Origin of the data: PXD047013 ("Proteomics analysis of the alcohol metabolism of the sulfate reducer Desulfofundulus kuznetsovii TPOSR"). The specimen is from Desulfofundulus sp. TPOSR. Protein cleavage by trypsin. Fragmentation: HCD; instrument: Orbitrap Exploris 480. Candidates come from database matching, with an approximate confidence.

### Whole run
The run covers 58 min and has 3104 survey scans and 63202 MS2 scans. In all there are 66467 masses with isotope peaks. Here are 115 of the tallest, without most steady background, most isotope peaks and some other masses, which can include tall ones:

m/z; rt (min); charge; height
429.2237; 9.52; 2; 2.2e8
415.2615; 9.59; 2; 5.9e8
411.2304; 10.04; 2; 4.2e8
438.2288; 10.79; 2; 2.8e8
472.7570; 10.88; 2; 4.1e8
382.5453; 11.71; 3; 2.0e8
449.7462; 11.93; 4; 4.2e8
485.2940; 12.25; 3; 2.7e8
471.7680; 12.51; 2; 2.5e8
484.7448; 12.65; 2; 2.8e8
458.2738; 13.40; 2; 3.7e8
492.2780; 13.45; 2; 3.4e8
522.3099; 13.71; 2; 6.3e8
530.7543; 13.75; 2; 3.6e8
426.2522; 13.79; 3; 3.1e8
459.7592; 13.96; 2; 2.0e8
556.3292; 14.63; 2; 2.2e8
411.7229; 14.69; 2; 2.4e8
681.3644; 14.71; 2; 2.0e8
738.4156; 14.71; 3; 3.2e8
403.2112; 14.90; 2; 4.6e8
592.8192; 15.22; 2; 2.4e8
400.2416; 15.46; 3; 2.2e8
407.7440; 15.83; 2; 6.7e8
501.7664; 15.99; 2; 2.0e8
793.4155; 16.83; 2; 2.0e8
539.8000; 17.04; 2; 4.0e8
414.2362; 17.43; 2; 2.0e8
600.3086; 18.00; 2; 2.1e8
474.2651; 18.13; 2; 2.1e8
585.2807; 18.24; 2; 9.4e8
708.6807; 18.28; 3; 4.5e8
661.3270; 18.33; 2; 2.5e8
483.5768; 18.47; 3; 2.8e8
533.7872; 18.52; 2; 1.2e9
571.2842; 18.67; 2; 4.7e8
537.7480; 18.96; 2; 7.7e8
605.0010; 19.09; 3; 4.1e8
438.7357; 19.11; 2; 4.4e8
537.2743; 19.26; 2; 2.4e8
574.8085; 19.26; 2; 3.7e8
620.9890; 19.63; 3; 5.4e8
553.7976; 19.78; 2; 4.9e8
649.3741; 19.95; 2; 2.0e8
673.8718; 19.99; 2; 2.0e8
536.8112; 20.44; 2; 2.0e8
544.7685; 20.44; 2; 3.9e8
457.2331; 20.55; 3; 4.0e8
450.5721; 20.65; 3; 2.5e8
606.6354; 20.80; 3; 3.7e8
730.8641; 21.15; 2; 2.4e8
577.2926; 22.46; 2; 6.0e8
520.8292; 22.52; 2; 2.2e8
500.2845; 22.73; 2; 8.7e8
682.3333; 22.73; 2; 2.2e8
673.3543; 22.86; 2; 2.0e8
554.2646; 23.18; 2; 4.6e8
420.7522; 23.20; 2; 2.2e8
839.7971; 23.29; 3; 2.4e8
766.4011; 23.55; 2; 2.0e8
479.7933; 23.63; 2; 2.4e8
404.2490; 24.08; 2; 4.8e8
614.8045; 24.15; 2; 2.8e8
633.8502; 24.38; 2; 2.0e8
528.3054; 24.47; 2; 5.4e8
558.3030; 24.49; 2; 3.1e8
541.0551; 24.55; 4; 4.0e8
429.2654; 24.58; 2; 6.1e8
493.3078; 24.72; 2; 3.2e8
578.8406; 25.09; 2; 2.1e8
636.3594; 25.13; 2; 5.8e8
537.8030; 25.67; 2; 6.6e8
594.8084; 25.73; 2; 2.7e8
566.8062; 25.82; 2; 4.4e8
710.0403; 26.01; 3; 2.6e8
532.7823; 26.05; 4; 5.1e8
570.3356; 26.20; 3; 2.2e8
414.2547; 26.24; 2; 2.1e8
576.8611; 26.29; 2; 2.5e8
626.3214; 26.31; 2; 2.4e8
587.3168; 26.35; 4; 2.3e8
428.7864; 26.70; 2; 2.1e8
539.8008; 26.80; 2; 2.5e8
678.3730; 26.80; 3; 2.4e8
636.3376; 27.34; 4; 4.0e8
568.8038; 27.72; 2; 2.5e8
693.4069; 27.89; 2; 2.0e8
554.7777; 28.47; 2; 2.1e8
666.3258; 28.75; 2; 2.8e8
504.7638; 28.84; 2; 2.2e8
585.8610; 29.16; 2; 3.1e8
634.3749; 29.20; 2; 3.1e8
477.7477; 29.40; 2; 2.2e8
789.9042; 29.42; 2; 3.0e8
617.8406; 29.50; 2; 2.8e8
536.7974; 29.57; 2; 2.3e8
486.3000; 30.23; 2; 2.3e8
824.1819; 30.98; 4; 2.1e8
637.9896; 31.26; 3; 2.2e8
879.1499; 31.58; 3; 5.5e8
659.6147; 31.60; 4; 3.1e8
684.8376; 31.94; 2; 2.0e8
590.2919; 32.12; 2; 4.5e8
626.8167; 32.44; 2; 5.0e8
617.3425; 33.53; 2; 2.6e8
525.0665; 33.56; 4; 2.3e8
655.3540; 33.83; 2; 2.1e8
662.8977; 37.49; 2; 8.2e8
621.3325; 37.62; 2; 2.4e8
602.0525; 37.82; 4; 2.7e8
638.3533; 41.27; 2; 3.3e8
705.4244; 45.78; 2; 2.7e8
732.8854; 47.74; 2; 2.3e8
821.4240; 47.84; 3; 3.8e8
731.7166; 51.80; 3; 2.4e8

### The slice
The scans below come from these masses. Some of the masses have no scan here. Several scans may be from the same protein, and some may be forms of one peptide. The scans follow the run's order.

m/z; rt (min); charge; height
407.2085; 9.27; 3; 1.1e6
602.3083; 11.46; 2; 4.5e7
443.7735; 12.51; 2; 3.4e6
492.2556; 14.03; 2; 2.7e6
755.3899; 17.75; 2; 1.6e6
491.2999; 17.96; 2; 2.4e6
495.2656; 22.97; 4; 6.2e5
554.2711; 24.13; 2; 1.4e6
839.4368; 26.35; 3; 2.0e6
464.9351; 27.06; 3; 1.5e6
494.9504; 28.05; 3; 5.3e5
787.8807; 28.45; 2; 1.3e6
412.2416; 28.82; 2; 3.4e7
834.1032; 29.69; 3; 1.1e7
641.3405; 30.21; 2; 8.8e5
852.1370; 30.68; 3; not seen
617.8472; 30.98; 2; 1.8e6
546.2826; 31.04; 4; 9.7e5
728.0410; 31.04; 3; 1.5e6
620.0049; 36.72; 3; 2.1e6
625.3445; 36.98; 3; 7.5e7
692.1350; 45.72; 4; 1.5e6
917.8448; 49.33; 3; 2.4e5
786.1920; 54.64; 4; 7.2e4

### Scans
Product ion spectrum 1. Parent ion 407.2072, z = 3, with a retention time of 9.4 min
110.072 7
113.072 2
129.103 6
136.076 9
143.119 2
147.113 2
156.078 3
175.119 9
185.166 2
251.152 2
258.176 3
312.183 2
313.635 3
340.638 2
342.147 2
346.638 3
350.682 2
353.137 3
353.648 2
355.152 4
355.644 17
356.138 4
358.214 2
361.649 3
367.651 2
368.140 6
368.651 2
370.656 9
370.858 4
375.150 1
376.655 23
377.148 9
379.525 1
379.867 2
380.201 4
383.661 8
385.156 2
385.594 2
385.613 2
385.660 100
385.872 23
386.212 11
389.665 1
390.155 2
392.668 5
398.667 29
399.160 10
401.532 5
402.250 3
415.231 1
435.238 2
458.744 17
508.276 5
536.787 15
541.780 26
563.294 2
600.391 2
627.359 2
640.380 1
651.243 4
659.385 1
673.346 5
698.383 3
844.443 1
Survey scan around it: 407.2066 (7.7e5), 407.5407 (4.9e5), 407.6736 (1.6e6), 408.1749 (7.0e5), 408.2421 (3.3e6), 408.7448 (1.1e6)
Peaks accounted for: 175.119 = y1; 312.183 = y2; 673.346 = y5; 415.231 = y6(2+); 458.744 = y7(2+); 508.276 = y8(2+); 536.787 = y9(2+); 385.872 = precursor-CH4SO(3+); 401.532 = precursor-NH3(3+); 110.072 = immonium H; 136.076 = immonium Y
Peptide candidates:
  M[Oxidation]GVSRPTYHR, probability 99%
Protein: UPF0251 protein SAMN02745219_01049 (SAMN02745219_01049, A0A1M6DY21, Desulfofundulus thermosubterraneus)

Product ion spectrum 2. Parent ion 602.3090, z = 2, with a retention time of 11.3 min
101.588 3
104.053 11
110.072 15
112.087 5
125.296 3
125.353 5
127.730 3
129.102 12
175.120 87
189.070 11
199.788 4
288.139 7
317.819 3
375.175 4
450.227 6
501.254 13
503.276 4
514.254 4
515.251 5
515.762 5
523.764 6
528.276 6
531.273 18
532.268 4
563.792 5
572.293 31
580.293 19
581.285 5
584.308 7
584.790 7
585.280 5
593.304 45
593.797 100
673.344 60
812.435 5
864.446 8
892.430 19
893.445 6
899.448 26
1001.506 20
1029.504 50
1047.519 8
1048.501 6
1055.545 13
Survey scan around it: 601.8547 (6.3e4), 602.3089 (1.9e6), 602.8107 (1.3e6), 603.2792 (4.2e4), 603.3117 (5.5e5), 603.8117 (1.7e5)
Peaks accounted for: 175.120 = y1; 673.344 = y5; 189.070 = b2; 288.139 = b3; 375.175 = b4; 531.273 = b5; 892.430 = b8; 1029.504 = b9; 515.251 = b9(2+); 899.448 = y7-NH3; 450.227 = y7-NH3(2+); 1055.545 = y9-NH3; 528.276 = y9-NH3(2+); 503.276 = a5; 864.446 = a8; 1001.506 = a9; 593.304 = precursor-H2O(2+); 593.797 = precursor-NH3(2+); 104.053 = immonium M; 110.072 = immonium H; 112.087 = immonium R-NH3
Peptide candidates:
  MGVSRPTYHR, probability 99%
Protein: UPF0251 protein SAMN02745219_01049 (SAMN02745219_01049, A0A1M6DY21, Desulfofundulus thermosubterraneus)

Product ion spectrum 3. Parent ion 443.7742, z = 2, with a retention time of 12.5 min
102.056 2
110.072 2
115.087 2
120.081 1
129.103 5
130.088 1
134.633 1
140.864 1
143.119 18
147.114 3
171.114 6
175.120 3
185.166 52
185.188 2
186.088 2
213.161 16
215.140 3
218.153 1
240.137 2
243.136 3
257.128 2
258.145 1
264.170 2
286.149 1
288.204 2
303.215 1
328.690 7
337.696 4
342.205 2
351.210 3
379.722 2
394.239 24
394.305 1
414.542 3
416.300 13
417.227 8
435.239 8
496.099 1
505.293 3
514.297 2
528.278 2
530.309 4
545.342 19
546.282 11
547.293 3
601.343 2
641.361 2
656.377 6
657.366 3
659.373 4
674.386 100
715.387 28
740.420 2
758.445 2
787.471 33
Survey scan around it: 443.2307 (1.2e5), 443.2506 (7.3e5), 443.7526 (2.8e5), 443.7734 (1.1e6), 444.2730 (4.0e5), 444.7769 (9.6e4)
Peaks accounted for: 147.114 = y1; 303.215 = y2; 416.300 = y3; 545.342 = y4; 674.386 = y5; 337.696 = y5(2+); 787.471 = y6; 394.239 = y6(2+); 213.161 = b2; 342.205 = b3; 129.103 = y1-H2O; 130.088 = y1-NH3; 264.170 = y4-H2O(2+); 656.377 = y5-H2O; 657.366 = y5-NH3; 328.690 = y5-H2O(2+); 185.166 = a2; 215.140 = internal LE-CO; 243.136 = internal LE; 528.278 = internal EEIR; 102.056 = immonium E
Peptide candidates:
  VLEEIRK, probability 85%
  VIEELRK, probability 5%
These differ only by I and L, which have the same mass.
Protein: a variant or close relative of UvrABC system protein A (uvrA, A0A1M6C3E3, Desulfofundulus thermosubterraneus)

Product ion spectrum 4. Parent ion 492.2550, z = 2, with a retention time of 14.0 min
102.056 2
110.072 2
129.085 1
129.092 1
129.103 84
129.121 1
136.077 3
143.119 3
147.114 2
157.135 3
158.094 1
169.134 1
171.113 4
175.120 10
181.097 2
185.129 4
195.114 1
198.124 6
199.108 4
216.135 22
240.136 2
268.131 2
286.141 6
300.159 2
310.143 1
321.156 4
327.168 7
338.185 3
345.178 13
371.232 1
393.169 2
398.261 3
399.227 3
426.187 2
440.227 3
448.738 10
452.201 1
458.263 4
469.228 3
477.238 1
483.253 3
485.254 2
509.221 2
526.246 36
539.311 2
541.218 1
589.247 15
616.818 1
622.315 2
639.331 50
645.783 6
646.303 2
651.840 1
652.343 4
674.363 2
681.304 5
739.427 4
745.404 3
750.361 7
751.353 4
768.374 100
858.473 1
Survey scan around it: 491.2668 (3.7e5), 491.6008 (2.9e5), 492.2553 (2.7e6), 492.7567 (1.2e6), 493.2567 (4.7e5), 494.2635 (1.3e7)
Peaks accounted for: 175.120 = y1; 338.185 = y2; 469.228 = y3; 526.246 = y4; 639.331 = y5; 768.374 = y6; 448.738 = y7(2+); 216.135 = b2; 345.178 = b3; 458.263 = b4; 158.094 = y1-NH3; 321.156 = y2-NH3; 452.201 = y3-NH3; 509.221 = y4-NH3; 750.361 = y6-H2O; 751.353 = y6-NH3; 440.227 = y7-NH3(2+); 198.124 = b2-H2O; 199.108 = b2-NH3; 327.168 = b3-H2O; 483.253 = precursor-H2O(2+); 143.119 = internal LG-CO; 171.113 = internal LG; 300.159 = internal ELG; 371.232 = internal KEL; 102.056 = immonium E; 136.077 = immonium Y
Peptide candidates:
  SKELGMYR, probability 99%
Protein: Epoxyqueuosine reductase QueH (queH, A0A1M6H779, Desulfofundulus thermosubterraneus)

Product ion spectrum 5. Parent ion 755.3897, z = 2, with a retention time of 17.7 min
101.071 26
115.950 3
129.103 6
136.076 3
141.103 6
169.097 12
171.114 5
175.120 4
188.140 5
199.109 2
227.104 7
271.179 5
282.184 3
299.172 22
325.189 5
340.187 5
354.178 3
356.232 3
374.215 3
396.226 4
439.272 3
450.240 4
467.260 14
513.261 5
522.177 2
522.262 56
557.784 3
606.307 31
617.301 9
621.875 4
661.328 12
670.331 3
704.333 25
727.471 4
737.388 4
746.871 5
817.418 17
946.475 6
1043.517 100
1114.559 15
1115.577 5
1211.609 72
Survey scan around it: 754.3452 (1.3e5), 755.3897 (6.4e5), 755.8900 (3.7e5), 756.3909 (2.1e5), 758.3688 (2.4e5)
Peaks accounted for: 175.120 = y1; 374.215 = y3; 617.301 = y6; 704.333 = y7; 817.418 = y8; 946.475 = y9; 1043.517 = y10; 522.262 = y10(2+); 1114.559 = y11; 557.784 = y11(2+); 1211.609 = y12; 606.307 = y12(2+); 670.331 = y13(2+); 171.114 = b2; 299.172 = b3; 396.226 = b4; 467.260 = b5; 513.261 = y10-H2O(2+); 661.328 = y13-H2O(2+); 450.240 = b5-NH3; 271.179 = a3; 439.272 = a5; 746.871 = precursor-NH3(2+); 141.103 = internal PA-CO; 169.097 = internal PA; 199.109 = internal PE-CO; 227.104 = internal PE; 340.187 = internal PEL; 354.178 = internal GQPA; 101.071 = immonium Q
Peptide candidates:
  LGQPAPELSGGEAQR, probability 99%
Protein: UvrABC system protein A (uvrA, A0A1M6C3E3, Desulfofundulus thermosubterraneus)

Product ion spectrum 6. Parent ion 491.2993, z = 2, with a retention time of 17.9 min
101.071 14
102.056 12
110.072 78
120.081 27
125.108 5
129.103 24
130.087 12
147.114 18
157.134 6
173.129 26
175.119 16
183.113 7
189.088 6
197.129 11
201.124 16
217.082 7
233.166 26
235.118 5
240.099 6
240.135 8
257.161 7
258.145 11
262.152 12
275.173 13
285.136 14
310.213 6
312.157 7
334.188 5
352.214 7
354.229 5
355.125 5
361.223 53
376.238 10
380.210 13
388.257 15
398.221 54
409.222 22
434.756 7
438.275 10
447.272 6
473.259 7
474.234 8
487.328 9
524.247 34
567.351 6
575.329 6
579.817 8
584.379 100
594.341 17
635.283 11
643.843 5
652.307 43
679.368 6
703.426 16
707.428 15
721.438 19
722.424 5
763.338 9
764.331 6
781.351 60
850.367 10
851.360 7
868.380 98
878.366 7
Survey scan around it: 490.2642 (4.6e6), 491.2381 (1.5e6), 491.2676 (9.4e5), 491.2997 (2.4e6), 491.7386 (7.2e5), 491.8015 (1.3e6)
Peaks accounted for: 147.114 = y1; 275.173 = y2; 388.257 = y3; 487.328 = y4; 584.379 = y5; 721.438 = y6; 361.223 = y6(2+); 434.756 = y7(2+); 398.221 = b3; 594.341 = b5; 707.428 = b6; 129.103 = y1-H2O; 130.087 = y1-NH3; 257.161 = y2-H2O; 258.145 = y2-NH3; 567.351 = y5-NH3; 380.210 = b3-H2O; 233.166 = a2; 197.129 = internal PV; 235.118 = internal HP; 285.136 = internal FH; 310.213 = internal PVI; 334.188 = internal HPV; 438.275 = internal PVIQ; 447.272 = internal HPVI; 101.071 = immonium Q; 110.072 = immonium H; 120.081 = immonium F
Peptide candidates:
  LFHPVIQK, probability 99%
Protein: Wadjet protein JetD C-terminal domain-containing protein (SAMN02745219_02382, A0A1M6INT8, Desulfofundulus thermosubterraneus)

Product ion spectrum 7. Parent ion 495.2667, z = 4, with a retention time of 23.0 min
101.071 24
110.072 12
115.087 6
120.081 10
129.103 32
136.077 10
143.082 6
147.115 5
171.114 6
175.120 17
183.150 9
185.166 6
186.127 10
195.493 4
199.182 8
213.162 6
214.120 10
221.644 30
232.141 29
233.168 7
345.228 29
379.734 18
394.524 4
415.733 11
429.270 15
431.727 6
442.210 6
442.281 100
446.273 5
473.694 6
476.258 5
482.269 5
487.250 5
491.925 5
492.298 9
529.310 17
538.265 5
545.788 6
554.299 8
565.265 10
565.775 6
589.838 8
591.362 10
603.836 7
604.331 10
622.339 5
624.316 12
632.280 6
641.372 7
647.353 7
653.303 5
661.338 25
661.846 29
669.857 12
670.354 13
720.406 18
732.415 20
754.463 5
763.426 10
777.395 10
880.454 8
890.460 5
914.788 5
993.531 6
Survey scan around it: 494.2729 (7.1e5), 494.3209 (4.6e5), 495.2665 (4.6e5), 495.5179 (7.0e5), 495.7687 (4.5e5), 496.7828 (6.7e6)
Peaks accounted for: 175.120 = y1; 232.141 = y2; 345.228 = y3; 442.281 = y4; 221.644 = y4(2+); 529.310 = y5; 538.265 = b5; 653.303 = b6; 880.454 = b8; 993.531 = b9; 554.299 = b10(2+); 603.836 = b11(2+); 661.338 = b12(2+); 431.727 = b8-H2O(2+); 545.788 = b10-NH3(2+); 101.071 = immonium Q; 110.072 = immonium H
Peptide candidates:
  GTEHLDKVINVDQSPIGR, probability 99%
Protein: UvrABC system protein A (uvrA, A0A1M6C3E3, Desulfofundulus thermosubterraneus)

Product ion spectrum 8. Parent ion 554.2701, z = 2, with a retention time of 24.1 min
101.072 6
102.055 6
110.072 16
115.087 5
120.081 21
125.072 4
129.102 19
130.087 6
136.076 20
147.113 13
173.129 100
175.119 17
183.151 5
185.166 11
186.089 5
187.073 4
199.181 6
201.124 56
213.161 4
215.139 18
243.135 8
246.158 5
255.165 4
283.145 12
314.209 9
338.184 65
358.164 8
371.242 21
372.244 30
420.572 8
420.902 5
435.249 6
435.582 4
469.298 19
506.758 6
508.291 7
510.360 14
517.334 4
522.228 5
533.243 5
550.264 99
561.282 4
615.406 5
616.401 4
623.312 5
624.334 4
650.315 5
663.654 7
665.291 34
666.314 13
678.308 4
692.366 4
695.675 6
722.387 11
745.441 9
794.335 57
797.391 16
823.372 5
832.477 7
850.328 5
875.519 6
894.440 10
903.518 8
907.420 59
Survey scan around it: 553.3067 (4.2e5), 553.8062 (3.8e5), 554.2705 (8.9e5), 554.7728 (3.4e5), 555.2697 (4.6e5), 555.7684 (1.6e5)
Peaks accounted for: 175.119 = y1; 338.184 = y2; 550.264 = y4; 665.291 = y5; 794.335 = y6; 907.420 = y7; 201.124 = b2; 314.209 = b3; 533.243 = y4-NH3; 173.129 = a2; 215.139 = internal LE-CO; 243.135 = internal LE; 358.164 = internal LED; 102.055 = immonium E; 136.076 = immonium Y
Peptide candidates:
  SLLEDPDYR, probability 99%
Protein: Wadjet protein JetD C-terminal domain-containing protein (SAMN02745219_02382, A0A1M6INT8, Desulfofundulus thermosubterraneus)

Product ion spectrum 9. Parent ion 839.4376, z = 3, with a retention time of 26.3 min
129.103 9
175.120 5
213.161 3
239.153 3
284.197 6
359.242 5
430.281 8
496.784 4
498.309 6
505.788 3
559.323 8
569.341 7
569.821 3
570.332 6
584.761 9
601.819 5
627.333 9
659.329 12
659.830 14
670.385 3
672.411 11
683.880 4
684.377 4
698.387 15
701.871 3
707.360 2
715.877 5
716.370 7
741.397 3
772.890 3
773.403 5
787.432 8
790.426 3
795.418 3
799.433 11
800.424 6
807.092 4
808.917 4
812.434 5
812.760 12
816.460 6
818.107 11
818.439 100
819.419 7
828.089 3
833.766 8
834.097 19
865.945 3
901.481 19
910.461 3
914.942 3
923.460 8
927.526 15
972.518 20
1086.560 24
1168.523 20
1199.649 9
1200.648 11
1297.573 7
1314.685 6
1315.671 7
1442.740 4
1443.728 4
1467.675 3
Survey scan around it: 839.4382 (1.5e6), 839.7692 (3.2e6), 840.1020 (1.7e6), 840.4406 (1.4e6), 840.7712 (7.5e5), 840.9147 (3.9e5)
Peaks accounted for: 175.120 = y1; 359.242 = y3; 430.281 = y4; 559.323 = y5; 672.411 = y6; 787.432 = y7; 901.481 = y8; 972.518 = y9; 1086.560 = y10; 1199.649 = y11; 1314.685 = y12; 1442.740 = y13; 498.309 = b4; 569.341 = b5; 698.387 = b6; 799.433 = b7; 927.526 = b8; 601.819 = b10(2+); 659.329 = b11(2+); 715.877 = b12(2+); 772.890 = b13(2+); 239.153 = b2-NH3; 707.360 = b12-NH3(2+); 818.107 = precursor-CH4SO(3+); 833.766 = precursor-NH3(3+); 659.830 = b11(2+) 13C; 834.097 = precursor-NH3(3+) 13C; 1200.648 = y11 13C
Peptide candidates:
  VREIAETKM[Oxidation]QDLNANDIEAAIR, probability 99%
Protein: Large ribosomal subunit protein uL11 (rplK, A0A1M6LZB5, Desulfofundulus thermosubterraneus)

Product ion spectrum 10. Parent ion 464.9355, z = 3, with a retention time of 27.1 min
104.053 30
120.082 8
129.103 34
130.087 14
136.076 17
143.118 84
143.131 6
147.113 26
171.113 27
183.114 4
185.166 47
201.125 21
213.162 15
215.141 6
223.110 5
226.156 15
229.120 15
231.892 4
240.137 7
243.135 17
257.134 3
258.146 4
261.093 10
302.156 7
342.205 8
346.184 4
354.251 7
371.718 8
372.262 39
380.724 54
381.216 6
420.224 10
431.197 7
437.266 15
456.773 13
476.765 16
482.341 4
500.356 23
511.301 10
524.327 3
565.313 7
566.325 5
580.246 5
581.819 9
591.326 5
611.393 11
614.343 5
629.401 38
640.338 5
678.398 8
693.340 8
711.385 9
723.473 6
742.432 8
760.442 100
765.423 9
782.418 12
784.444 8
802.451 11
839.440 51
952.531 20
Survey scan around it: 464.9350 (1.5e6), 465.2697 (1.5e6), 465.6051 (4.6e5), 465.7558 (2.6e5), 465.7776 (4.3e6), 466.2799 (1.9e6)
Peaks accounted for: 147.113 = y1; 511.301 = y4; 640.338 = y5; 711.385 = y6; 782.418 = y7; 839.440 = y8; 420.224 = y8(2+); 952.531 = y9; 476.765 = y9(2+); 213.162 = b2; 342.205 = b3; 129.103 = y1-H2O; 130.087 = y1-NH3; 581.819 = y11-H2O(2+); 185.166 = a2
Peptide candidates:
  VLEVIGAAEHNLK, probability 99%
Protein: UvrABC system protein A (uvrA, A0A1M6C3E3, Desulfofundulus thermosubterraneus)

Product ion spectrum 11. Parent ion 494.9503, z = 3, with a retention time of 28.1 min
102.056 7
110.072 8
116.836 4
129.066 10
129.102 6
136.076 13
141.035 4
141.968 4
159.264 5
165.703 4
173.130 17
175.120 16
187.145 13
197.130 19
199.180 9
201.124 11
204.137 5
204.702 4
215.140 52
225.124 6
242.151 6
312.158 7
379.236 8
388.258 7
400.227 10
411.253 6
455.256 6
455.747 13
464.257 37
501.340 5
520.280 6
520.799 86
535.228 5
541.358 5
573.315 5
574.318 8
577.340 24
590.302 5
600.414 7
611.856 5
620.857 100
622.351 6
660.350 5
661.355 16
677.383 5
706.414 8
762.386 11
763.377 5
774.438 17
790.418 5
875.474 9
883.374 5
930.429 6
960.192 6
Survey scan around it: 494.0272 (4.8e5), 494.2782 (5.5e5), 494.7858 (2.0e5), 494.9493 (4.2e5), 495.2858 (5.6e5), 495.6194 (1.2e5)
Peaks accounted for: 175.120 = y1; 541.358 = y4; 400.227 = y6(2+); 464.257 = y7(2+); 520.799 = y8(2+); 577.340 = y9(2+); 620.857 = y10(2+); 411.253 = y3-NH3; 455.256 = y7-H2O(2+); 455.747 = y7-NH3(2+); 611.856 = y10-H2O(2+); 225.124 = b2-H2O; 312.158 = b3-H2O; 102.056 = a1; 215.140 = a2; 173.130 = internal IS-CO; 201.124 = internal IS; 242.151 = internal LQ
Peptide candidates:
  EISLLQEEIPRR, probability 99%
Protein: Wadjet protein JetD C-terminal domain-containing protein (SAMN02745219_02382, A0A1M6INT8, Desulfofundulus thermosubterraneus)

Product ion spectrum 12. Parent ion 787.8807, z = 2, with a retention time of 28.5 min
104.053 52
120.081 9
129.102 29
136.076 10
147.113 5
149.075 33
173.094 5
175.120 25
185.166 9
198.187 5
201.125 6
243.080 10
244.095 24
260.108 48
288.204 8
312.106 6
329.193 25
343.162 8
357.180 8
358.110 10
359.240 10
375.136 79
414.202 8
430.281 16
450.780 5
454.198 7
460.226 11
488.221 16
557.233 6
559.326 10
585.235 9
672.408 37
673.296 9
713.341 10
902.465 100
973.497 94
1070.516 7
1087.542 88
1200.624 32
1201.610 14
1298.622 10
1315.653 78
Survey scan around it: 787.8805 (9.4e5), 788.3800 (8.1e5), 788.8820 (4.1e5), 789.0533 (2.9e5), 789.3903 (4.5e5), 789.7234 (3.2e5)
Against scan 9, this peptide measures about 941.54 Da lighter. Recurring here: scan 9's y1, y3, y4, y5 and y6.
Peaks accounted for: 175.120 = y1; 288.204 = y2; 359.240 = y3; 430.281 = y4; 559.326 = y5; 672.408 = y6; 902.465 = y8; 973.497 = y9; 1087.542 = y10; 1200.624 = y11; 1315.653 = y12; 260.108 = b2; 375.136 = b3; 488.221 = b4; 673.296 = b6; 1070.516 = y10-NH3; 1298.622 = y12-NH3; 243.080 = b2-NH3; 358.110 = b3-NH3; 585.235 = b5-NH3; 460.226 = a4; 244.095 = internal QD; 343.162 = internal DLN; 357.180 = internal QDL; 414.202 = internal DLNA; 104.053 = immonium M
Peptide candidates:
  MQDLNAN[Deamidated]DIEAAIR, probability 95%
Protein: Large ribosomal subunit protein uL11 (rplK, A0A1M6LZB5, Desulfofundulus thermosubterraneus)

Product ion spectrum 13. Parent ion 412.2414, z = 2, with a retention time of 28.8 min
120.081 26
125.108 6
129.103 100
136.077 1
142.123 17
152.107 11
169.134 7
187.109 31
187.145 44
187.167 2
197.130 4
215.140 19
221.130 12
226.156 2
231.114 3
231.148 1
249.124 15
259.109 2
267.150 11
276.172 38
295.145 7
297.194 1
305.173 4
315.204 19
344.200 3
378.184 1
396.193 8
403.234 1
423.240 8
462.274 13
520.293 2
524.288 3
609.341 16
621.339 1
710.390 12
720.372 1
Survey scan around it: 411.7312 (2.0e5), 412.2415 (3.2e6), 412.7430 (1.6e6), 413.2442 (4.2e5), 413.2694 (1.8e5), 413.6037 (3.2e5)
Peaks accounted for: 187.109 = y2; 315.204 = y3; 462.274 = y4; 609.341 = y5; 305.173 = y5(2+); 710.390 = y6; 215.140 = b2; 297.194 = y3-H2O; 197.130 = b2-H2O; 344.200 = b3-H2O; 187.145 = a2; 403.234 = precursor-H2O(2+); 221.130 = internal TF-CO; 226.156 = internal KP; 231.114 = internal TF-H2O; 249.124 = internal TF; 267.150 = internal FF-CO; 276.172 = internal FK; 295.145 = internal FF; 378.184 = internal TFF-H2O; 396.193 = internal TFF; 423.240 = internal FFK; 520.293 = internal FFKP; 524.288 = internal TFFK; 120.081 = immonium F
Peptide candidates:
  LTFFKPA, probability 99%
Protein: UPF0251 protein SAMN02745219_01049 (SAMN02745219_01049, A0A1M6DY21, Desulfofundulus thermosubterraneus)

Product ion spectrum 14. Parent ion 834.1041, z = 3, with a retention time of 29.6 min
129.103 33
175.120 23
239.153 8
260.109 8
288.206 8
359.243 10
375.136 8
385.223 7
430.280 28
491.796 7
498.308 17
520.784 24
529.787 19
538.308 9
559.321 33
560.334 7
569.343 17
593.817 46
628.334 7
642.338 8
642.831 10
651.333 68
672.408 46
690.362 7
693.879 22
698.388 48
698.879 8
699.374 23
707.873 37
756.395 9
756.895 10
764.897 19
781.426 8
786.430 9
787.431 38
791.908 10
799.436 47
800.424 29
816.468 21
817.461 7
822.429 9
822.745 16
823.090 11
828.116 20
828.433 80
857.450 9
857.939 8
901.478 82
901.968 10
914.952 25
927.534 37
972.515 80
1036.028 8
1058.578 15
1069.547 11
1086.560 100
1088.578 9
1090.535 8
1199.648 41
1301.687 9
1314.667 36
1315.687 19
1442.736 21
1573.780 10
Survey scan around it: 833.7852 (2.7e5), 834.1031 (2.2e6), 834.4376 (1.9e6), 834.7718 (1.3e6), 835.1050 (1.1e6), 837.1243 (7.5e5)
Compared with scan 9, the neutral mass is about 16.00 Da lighter. Recurring here: scan 9's y6, y7, y8, y9, y10, y11, y12 and y13. Shifted by that mass, divided by the ion's charge: that scan's b10(2+) to 593.817, b11(2+) to 651.333, b12(2+) to 707.873, b13(2+) to 764.897.
Peaks accounted for: 175.120 = y1; 288.206 = y2; 359.243 = y3; 430.280 = y4; 559.321 = y5; 672.408 = y6; 787.431 = y7; 901.478 = y8; 972.515 = y9; 1086.560 = y10; 1199.648 = y11; 1314.667 = y12; 1442.736 = y13; 1573.780 = y14; 901.968 = y16(2+); 385.223 = b3; 498.308 = b4; 569.343 = b5; 698.388 = b6; 799.436 = b7; 927.534 = b8; 1058.578 = b9; 529.787 = b9(2+); 593.817 = b10(2+); 651.333 = b11(2+); 707.873 = b12(2+); 764.897 = b13(2+); 800.424 = b14(2+); 857.450 = b15(2+); 914.952 = b16(2+); 1036.028 = b18(2+); 1069.547 = y10-NH3; 239.153 = b2-NH3; 781.426 = b7-H2O; 520.784 = b9-H2O(2+); 642.338 = b11-H2O(2+); 642.831 = b11-NH3(2+); 698.879 = b12-H2O(2+); 699.374 = b12-NH3(2+); 756.395 = b13-NH3(2+); 791.908 = b14-NH3(2+); 828.433 = precursor-NH3(3+); 260.109 = internal MQ; 375.136 = internal MQD; 756.895 = b13-NH3(2+) 13C
Peptide candidates:
  VREIAETKMQDLNANDIEAAIR, probability 99%
Protein: Large ribosomal subunit protein uL11 (rplK, A0A1M6LZB5, Desulfofundulus thermosubterraneus)

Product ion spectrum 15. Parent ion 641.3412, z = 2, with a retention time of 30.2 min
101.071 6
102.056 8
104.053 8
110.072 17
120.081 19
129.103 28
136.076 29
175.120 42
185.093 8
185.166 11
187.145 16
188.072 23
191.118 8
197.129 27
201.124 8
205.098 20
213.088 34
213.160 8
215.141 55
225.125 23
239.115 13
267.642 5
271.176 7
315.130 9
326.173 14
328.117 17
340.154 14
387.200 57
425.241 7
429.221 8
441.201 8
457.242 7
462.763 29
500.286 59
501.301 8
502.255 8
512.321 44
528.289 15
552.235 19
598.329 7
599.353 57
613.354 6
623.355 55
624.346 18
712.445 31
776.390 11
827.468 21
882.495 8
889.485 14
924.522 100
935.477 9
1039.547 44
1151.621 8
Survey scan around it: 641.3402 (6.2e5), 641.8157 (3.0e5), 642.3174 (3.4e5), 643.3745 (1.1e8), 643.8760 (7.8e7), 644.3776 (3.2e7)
Peaks accounted for: 175.120 = y1; 387.200 = y3; 500.286 = y4; 599.353 = y5; 712.445 = y6; 827.468 = y7; 924.522 = y8; 462.763 = y8(2+); 1039.547 = y9; 225.125 = b2-H2O; 340.154 = b3-H2O; 552.235 = b5-H2O; 102.056 = a1; 215.141 = a2; 185.093 = internal DP-CO; 185.166 = internal LV-CO; 213.088 = internal DP; 213.160 = internal LV; 326.173 = internal IDP; 328.117 = internal DPD; 425.241 = internal PDLV; 441.201 = internal IDPD
Peptide candidates:
  EIDPDLVIPDR, probability 99%
Protein: UvrABC system protein A (uvrA, A0A1M6C3E3, Desulfofundulus thermosubterraneus)

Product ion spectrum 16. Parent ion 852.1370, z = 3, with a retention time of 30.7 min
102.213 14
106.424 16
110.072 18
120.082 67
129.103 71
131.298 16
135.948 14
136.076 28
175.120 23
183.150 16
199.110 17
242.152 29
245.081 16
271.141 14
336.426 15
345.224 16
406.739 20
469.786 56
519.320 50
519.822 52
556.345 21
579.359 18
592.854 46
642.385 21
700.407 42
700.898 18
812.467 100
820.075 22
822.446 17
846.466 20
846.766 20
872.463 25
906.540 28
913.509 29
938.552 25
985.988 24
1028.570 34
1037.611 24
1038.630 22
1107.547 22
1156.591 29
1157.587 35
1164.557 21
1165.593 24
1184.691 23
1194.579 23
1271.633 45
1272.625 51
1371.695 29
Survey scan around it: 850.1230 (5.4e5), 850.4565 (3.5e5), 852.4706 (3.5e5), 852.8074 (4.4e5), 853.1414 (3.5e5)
Peaks accounted for: 175.120 = y1; 345.224 = y3; 812.467 = y7; 406.739 = y7(2+); 913.509 = y8; 1156.591 = y10; 1271.633 = y11; 938.552 = b8; 469.786 = b8(2+); 1037.611 = b9; 519.320 = b9(2+); 1184.691 = b10; 592.854 = b10(2+); 642.385 = b11(2+); 846.466 = precursor-NH3(3+); 199.110 = internal TP; 242.152 = internal IQ; 120.082 = immonium F; 519.822 = b9(2+) 13C; 1157.587 = y10 13C; 1272.625 = y11 13C
Peptide candidates:
  KVMRPVVQVFVDENTPIQEVAR, probability 90%
Protein: CBS domain-containing protein (SAMN02745219_00562, A0A1M6C1F6, Desulfofundulus thermosubterraneus)

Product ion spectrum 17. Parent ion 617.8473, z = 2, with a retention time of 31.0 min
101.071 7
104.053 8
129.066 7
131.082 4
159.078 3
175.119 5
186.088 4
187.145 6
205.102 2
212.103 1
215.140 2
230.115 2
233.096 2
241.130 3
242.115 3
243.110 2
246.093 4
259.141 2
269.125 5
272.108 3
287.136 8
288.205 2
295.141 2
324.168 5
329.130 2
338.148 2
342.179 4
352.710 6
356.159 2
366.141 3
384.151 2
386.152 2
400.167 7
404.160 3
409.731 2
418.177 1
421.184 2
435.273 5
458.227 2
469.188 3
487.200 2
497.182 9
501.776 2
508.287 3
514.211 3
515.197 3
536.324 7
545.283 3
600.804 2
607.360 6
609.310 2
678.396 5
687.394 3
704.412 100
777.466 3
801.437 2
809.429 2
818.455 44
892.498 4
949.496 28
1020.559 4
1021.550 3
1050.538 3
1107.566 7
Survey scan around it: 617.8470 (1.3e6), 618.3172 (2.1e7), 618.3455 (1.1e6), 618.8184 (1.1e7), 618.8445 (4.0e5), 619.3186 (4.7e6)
Peaks accounted for: 175.119 = y1; 288.205 = y2; 508.287 = y4; 678.396 = y6; 777.466 = y7; 892.498 = y8; 1020.559 = y9; 215.140 = b2; 458.227 = b4; 501.776 = y9-H2O(2+); 187.145 = a2; 101.071 = immonium Q
Peptide candidates:
  TLQDVGLGYIR, probability 90%
Protein: UvrABC system protein A (uvrA, A0A1M6C3E3, Desulfofundulus thermosubterraneus)
Apparently also in the isolation window: GAGTMNPATFLR (2+), giving 129.066 = b2; 186.088 = b3; 287.136 = b4; 418.177 = b5; 435.273 = y3; 536.324 = y4; 607.360 = y5; 704.412 = y6; 818.455 = y7; 949.496 = y8; 1050.538 = y9; 1107.566 = y10

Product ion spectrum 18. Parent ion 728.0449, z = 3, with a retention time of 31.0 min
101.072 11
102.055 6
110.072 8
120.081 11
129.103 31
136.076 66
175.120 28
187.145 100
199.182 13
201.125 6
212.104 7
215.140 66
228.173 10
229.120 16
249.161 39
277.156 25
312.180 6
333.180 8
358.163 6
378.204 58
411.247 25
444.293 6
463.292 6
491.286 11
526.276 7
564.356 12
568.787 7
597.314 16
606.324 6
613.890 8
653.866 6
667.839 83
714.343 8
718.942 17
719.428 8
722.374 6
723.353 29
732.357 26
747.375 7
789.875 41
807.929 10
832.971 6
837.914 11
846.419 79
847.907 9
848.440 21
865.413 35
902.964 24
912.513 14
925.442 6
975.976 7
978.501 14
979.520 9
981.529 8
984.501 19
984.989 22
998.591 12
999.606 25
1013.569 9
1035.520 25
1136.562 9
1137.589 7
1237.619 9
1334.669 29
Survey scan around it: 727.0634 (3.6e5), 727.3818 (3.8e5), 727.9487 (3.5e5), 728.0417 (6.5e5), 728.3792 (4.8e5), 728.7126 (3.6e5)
Peaks accounted for: 175.120 = y1; 312.180 = y2; 411.247 = y3; 526.276 = y4; 597.314 = y5; 865.413 = y7; 978.501 = y8; 1035.520 = y9; 1136.562 = y10; 568.787 = y10(2+); 1237.619 = y11; 1334.669 = y12; 667.839 = y12(2+); 732.357 = y13(2+); 789.875 = y14(2+); 846.419 = y15(2+); 902.964 = y16(2+); 984.501 = y17(2+); 215.140 = b2; 378.204 = b3; 491.286 = b4; 848.440 = b7; 723.353 = y13-H2O(2+); 975.976 = y17-NH3(2+); 187.145 = a2; 463.292 = a4; 201.125 = internal LD-CO; 229.120 = internal LD; 249.161 = internal LY-CO; 277.156 = internal LY; 358.163 = internal LDE; 102.055 = immonium E; 110.072 = immonium H; 136.076 = immonium Y
Peptide candidates:
  TLYILDEPTTGLHMADVHR, probability 90%
Protein: UvrABC system protein A (uvrA, A0A1M6C3E3, Desulfofundulus thermosubterraneus)

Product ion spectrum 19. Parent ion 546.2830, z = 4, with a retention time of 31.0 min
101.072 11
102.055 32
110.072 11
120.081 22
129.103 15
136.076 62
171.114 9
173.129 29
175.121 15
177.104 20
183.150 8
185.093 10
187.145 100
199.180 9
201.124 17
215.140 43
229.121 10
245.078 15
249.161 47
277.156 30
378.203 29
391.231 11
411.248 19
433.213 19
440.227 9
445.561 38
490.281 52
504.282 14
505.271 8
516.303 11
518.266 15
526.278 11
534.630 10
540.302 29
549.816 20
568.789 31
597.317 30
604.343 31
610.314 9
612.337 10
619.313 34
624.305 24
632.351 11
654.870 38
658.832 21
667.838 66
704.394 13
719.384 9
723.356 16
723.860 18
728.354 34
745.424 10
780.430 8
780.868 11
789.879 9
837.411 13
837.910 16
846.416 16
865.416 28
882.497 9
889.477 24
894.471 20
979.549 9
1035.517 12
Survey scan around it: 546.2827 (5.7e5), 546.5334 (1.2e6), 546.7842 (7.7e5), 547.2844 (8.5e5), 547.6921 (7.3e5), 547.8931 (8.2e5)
Same neutral mass as scan 18, in a different charge state and at about the same time. Recurring here: that scan's y4, y5, y7, y9, y10(2+), y12(2+), y14(2+) and y15(2+).
Peaks accounted for: 175.121 = y1; 411.248 = y3; 526.278 = y4; 597.317 = y5; 728.354 = y6; 865.416 = y7; 433.213 = y7(2+); 1035.517 = y9; 518.266 = y9(2+); 568.789 = y10(2+); 619.313 = y11(2+); 667.838 = y12(2+); 445.561 = y12(3+); 789.879 = y14(2+); 846.416 = y15(2+); 215.140 = b2; 378.203 = b3; 610.314 = y11-H2O(2+); 658.832 = y12-H2O(2+); 723.356 = y13-H2O(2+); 723.860 = y13-NH3(2+); 780.868 = y14-H2O(2+); 837.411 = y15-H2O(2+); 837.910 = y15-NH3(2+); 187.145 = a2; 171.114 = internal GL; 201.124 = internal LD-CO; 229.121 = internal LD; 245.078 = internal DE; 249.161 = internal LY-CO; 277.156 = internal LY; 505.271 = internal YILD; 102.055 = immonium E; 110.072 = immonium H; 136.076 = immonium Y
Peptide candidates:
  TLYILDEPTTGLHMADVHR, probability 99%
Protein: UvrABC system protein A (uvrA, A0A1M6C3E3, Desulfofundulus thermosubterraneus)

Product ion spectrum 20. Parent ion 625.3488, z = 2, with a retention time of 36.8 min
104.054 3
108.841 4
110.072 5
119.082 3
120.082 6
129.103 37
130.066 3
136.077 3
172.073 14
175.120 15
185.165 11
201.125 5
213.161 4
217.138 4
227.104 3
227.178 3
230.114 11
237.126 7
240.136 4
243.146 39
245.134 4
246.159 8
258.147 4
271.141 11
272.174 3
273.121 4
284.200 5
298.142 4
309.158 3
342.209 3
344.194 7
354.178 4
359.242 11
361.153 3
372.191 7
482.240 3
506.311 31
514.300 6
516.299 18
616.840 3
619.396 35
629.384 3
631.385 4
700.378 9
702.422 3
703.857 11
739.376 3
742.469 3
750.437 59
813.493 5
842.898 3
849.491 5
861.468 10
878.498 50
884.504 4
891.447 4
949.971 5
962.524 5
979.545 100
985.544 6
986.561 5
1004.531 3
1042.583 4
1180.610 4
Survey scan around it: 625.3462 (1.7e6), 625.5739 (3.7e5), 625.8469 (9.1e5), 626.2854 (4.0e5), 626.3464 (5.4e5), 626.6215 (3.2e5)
Peaks accounted for: 175.120 = y1; 246.159 = y2; 359.242 = y3; 506.311 = y4; 619.396 = y5; 750.437 = y6; 878.498 = y7; 979.545 = y8; 172.073 = b3; 271.141 = b4; 372.191 = b5; 891.447 = b9; 1004.531 = b10; 861.468 = y7-NH3; 962.524 = y8-NH3; 354.178 = b5-H2O; 482.240 = b6-H2O; 243.146 = a4; 344.194 = a5; 201.125 = internal VT; 217.138 = internal ML-CO; 230.114 = internal TQ; 240.136 = internal GVT-H2O; 245.134 = internal ML; 258.147 = internal GVT; 361.153 = internal TQM; 104.054 = immonium M; 120.082 = immonium F
Peptide candidates:
  GGGVTQMLFLAR, probability 90%
Protein: Ribosomal protein L7Ae (SAMN02745219_00306, A0A1M6B4R3, Desulfofundulus thermosubterraneus)
Apparently also in the isolation window: LGLLAPEAMEFAGEGLKK (3+), giving 284.200 = b3; 631.385 = y6; 702.422 = y7; 849.491 = y8; 1180.610 = y11

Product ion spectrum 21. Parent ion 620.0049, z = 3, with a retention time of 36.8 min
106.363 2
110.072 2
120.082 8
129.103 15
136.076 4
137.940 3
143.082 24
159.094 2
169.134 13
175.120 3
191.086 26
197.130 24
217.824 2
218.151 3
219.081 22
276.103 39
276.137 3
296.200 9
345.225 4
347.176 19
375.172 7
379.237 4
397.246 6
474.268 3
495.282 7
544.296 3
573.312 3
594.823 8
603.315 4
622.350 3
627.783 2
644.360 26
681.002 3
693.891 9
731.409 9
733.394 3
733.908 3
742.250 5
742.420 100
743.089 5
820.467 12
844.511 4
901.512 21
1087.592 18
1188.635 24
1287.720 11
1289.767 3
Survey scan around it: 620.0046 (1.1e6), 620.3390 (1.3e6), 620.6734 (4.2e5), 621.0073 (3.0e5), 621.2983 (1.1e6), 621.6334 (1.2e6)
Peaks accounted for: 175.120 = y1; 345.225 = y3; 474.268 = y4; 603.315 = y5; 731.409 = y6; 901.512 = y8; 1087.592 = y9; 544.296 = y9(2+); 1188.635 = y10; 594.823 = y10(2+); 1287.720 = y11; 644.360 = y11(2+); 693.891 = y12(2+); 742.420 = y13(2+); 820.467 = y15(2+); 219.081 = b2; 276.103 = b3; 375.172 = b4; 733.908 = y13-NH3(2+); 191.086 = a2; 347.176 = a4; 169.134 = internal VP-CO; 197.130 = internal VP; 296.200 = internal VPV; 397.246 = internal PVVT; 159.094 = immonium W
Peptide candidates:
  SMGVPVVTWGLKEELGR, probability 99%
Protein: Ribosomal protein L7Ae (SAMN02745219_00306, A0A1M6B4R3, Desulfofundulus thermosubterraneus)

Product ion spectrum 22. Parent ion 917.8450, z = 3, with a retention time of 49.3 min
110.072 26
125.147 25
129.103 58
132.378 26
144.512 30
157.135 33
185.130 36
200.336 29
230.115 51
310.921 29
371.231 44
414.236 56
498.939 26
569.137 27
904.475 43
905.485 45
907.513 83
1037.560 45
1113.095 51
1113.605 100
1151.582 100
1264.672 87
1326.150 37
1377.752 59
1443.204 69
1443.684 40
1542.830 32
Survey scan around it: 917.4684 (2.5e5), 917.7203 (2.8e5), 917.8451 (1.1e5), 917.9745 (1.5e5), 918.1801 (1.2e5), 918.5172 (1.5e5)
Peaks accounted for: 907.513 = y8; 1151.582 = y10; 1264.672 = y11; 1377.752 = y12; 905.485 = y16(2+); 1113.095 = y21(2+); 185.130 = b2; 414.236 = b4; 157.135 = a2; 230.115 = internal TQ; 371.231 = internal LTGV; 110.072 = immonium H; 1113.605 = y21(2+) 13C
Peptide candidates:
  LATQIGSGLTGVLYILDEPSIGLHQR, probability 90%
Protein: UvrABC system protein A (uvrA, A0A1M6C3E3, Desulfofundulus thermosubterraneus)

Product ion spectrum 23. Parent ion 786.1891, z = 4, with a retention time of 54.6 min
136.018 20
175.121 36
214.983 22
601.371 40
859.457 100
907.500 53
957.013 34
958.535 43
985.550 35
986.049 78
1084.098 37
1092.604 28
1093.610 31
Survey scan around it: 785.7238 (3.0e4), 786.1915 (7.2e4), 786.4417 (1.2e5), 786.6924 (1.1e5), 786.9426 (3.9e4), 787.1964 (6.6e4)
Peaks accounted for: 175.121 = y1; 601.371 = y5; 859.457 = y7; 958.535 = y8; 907.500 = b16(2+); 985.550 = b18(2+); 1092.604 = b20(2+); 1084.098 = b20-NH3(2+); 986.049 = b18(2+) 13C
Peptide candidates:
  LTFFKPAGVPLRDLEEVGLTVEELEAIR, probability 90%
Protein: UPF0251 protein SAMN02745219_01049 (SAMN02745219_01049, A0A1M6DY21, Desulfofundulus thermosubterraneus)

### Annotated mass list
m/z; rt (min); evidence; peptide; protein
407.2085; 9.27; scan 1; M[Oxidation]GVSRPTYHR; UPF0251 protein SAMN02745219_01049 (A0A1M6DY21)
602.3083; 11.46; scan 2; MGVSRPTYHR; UPF0251 protein SAMN02745219_01049 (A0A1M6DY21)
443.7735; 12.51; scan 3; VLEEIRK; a variant or close relative of uvrA
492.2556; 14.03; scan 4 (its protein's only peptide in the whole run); SKELGMYR; queH (rests on one peptide)
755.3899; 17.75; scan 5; LGQPAPELSGGEAQR; uvrA
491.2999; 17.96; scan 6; LFHPVIQK; Wadjet protein JetD C-terminal domain-containing protein (A0A1M6INT8)
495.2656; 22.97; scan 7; GTEHLDKVINVDQSPIGR; uvrA
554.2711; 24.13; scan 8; SLLEDPDYR; Wadjet protein JetD C-terminal domain-containing protein (A0A1M6INT8)
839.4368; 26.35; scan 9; VREIAETKM[Oxidation]QDLNANDIEAAIR; rplK
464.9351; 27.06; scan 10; VLEVIGAAEHNLK; uvrA
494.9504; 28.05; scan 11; EISLLQEEIPRR; Wadjet protein JetD C-terminal domain-containing protein (A0A1M6INT8)
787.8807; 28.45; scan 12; MQDLNAN[Deamidated]DIEAAIR; rplK
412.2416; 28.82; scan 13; LTFFKPA; UPF0251 protein SAMN02745219_01049 (A0A1M6DY21)
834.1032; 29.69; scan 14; VREIAETKMQDLNANDIEAAIR; rplK
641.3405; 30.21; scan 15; EIDPDLVIPDR; uvrA
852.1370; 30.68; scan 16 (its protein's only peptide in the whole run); KVMRPVVQVFVDENTPIQEVAR; CBS domain-containing protein (A0A1M6C1F6) (rests on one peptide)
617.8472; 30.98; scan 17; TLQDVGLGYIR; uvrA
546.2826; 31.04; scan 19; TLYILDEPTTGLHMADVHR; uvrA
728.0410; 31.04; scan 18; TLYILDEPTTGLHMADVHR; uvrA
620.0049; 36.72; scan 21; SMGVPVVTWGLKEELGR; Ribosomal protein L7Ae (A0A1M6B4R3)
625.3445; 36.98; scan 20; GGGVTQMLFLAR; Ribosomal protein L7Ae (A0A1M6B4R3)
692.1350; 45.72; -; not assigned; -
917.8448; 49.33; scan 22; LATQIGSGLTGVLYILDEPSIGLHQR; uvrA
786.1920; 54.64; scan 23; LTFFKPAGVPLRDLEEVGLTVEELEAIR; UPF0251 protein SAMN02745219_01049 (A0A1M6DY21)

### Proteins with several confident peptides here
- Scans 1, 2, 13 and 23: 3 peptides of UPF0251 protein SAMN02745219_01049 (SAMN02745219_01049, A0A1M6DY21, Desulfofundulus thermosubterraneus). These scans cover residues 16-43 and 59-68 of its 161 residues.
- Scans 3, 5, 7, 10, 15, 17, 18, 19 and 22: 8 peptides of UvrABC system protein A (uvrA, A0A1M6C3E3, Desulfofundulus thermosubterraneus) or of its close relatives.
- Scans 6, 8 and 11: 3 peptides of Wadjet protein JetD C-terminal domain-containing protein (SAMN02745219_02382, A0A1M6INT8, Desulfofundulus thermosubterraneus). These scans cover residues 167-178 and 393-409 of its 436 residues.
- Scans 9, 12 and 14: 2 peptides of Large ribosomal subunit protein uL11 (rplK, A0A1M6LZB5, Desulfofundulus thermosubterraneus). These scans cover residues 105-126 of its 142 residues.
- Scans 20 and 21: 2 peptides of Ribosomal protein L7Ae (SAMN02745219_00306, A0A1M6B4R3, Desulfofundulus thermosubterraneus). These scans cover residues 3-14 and 58-74 of its 105 residues.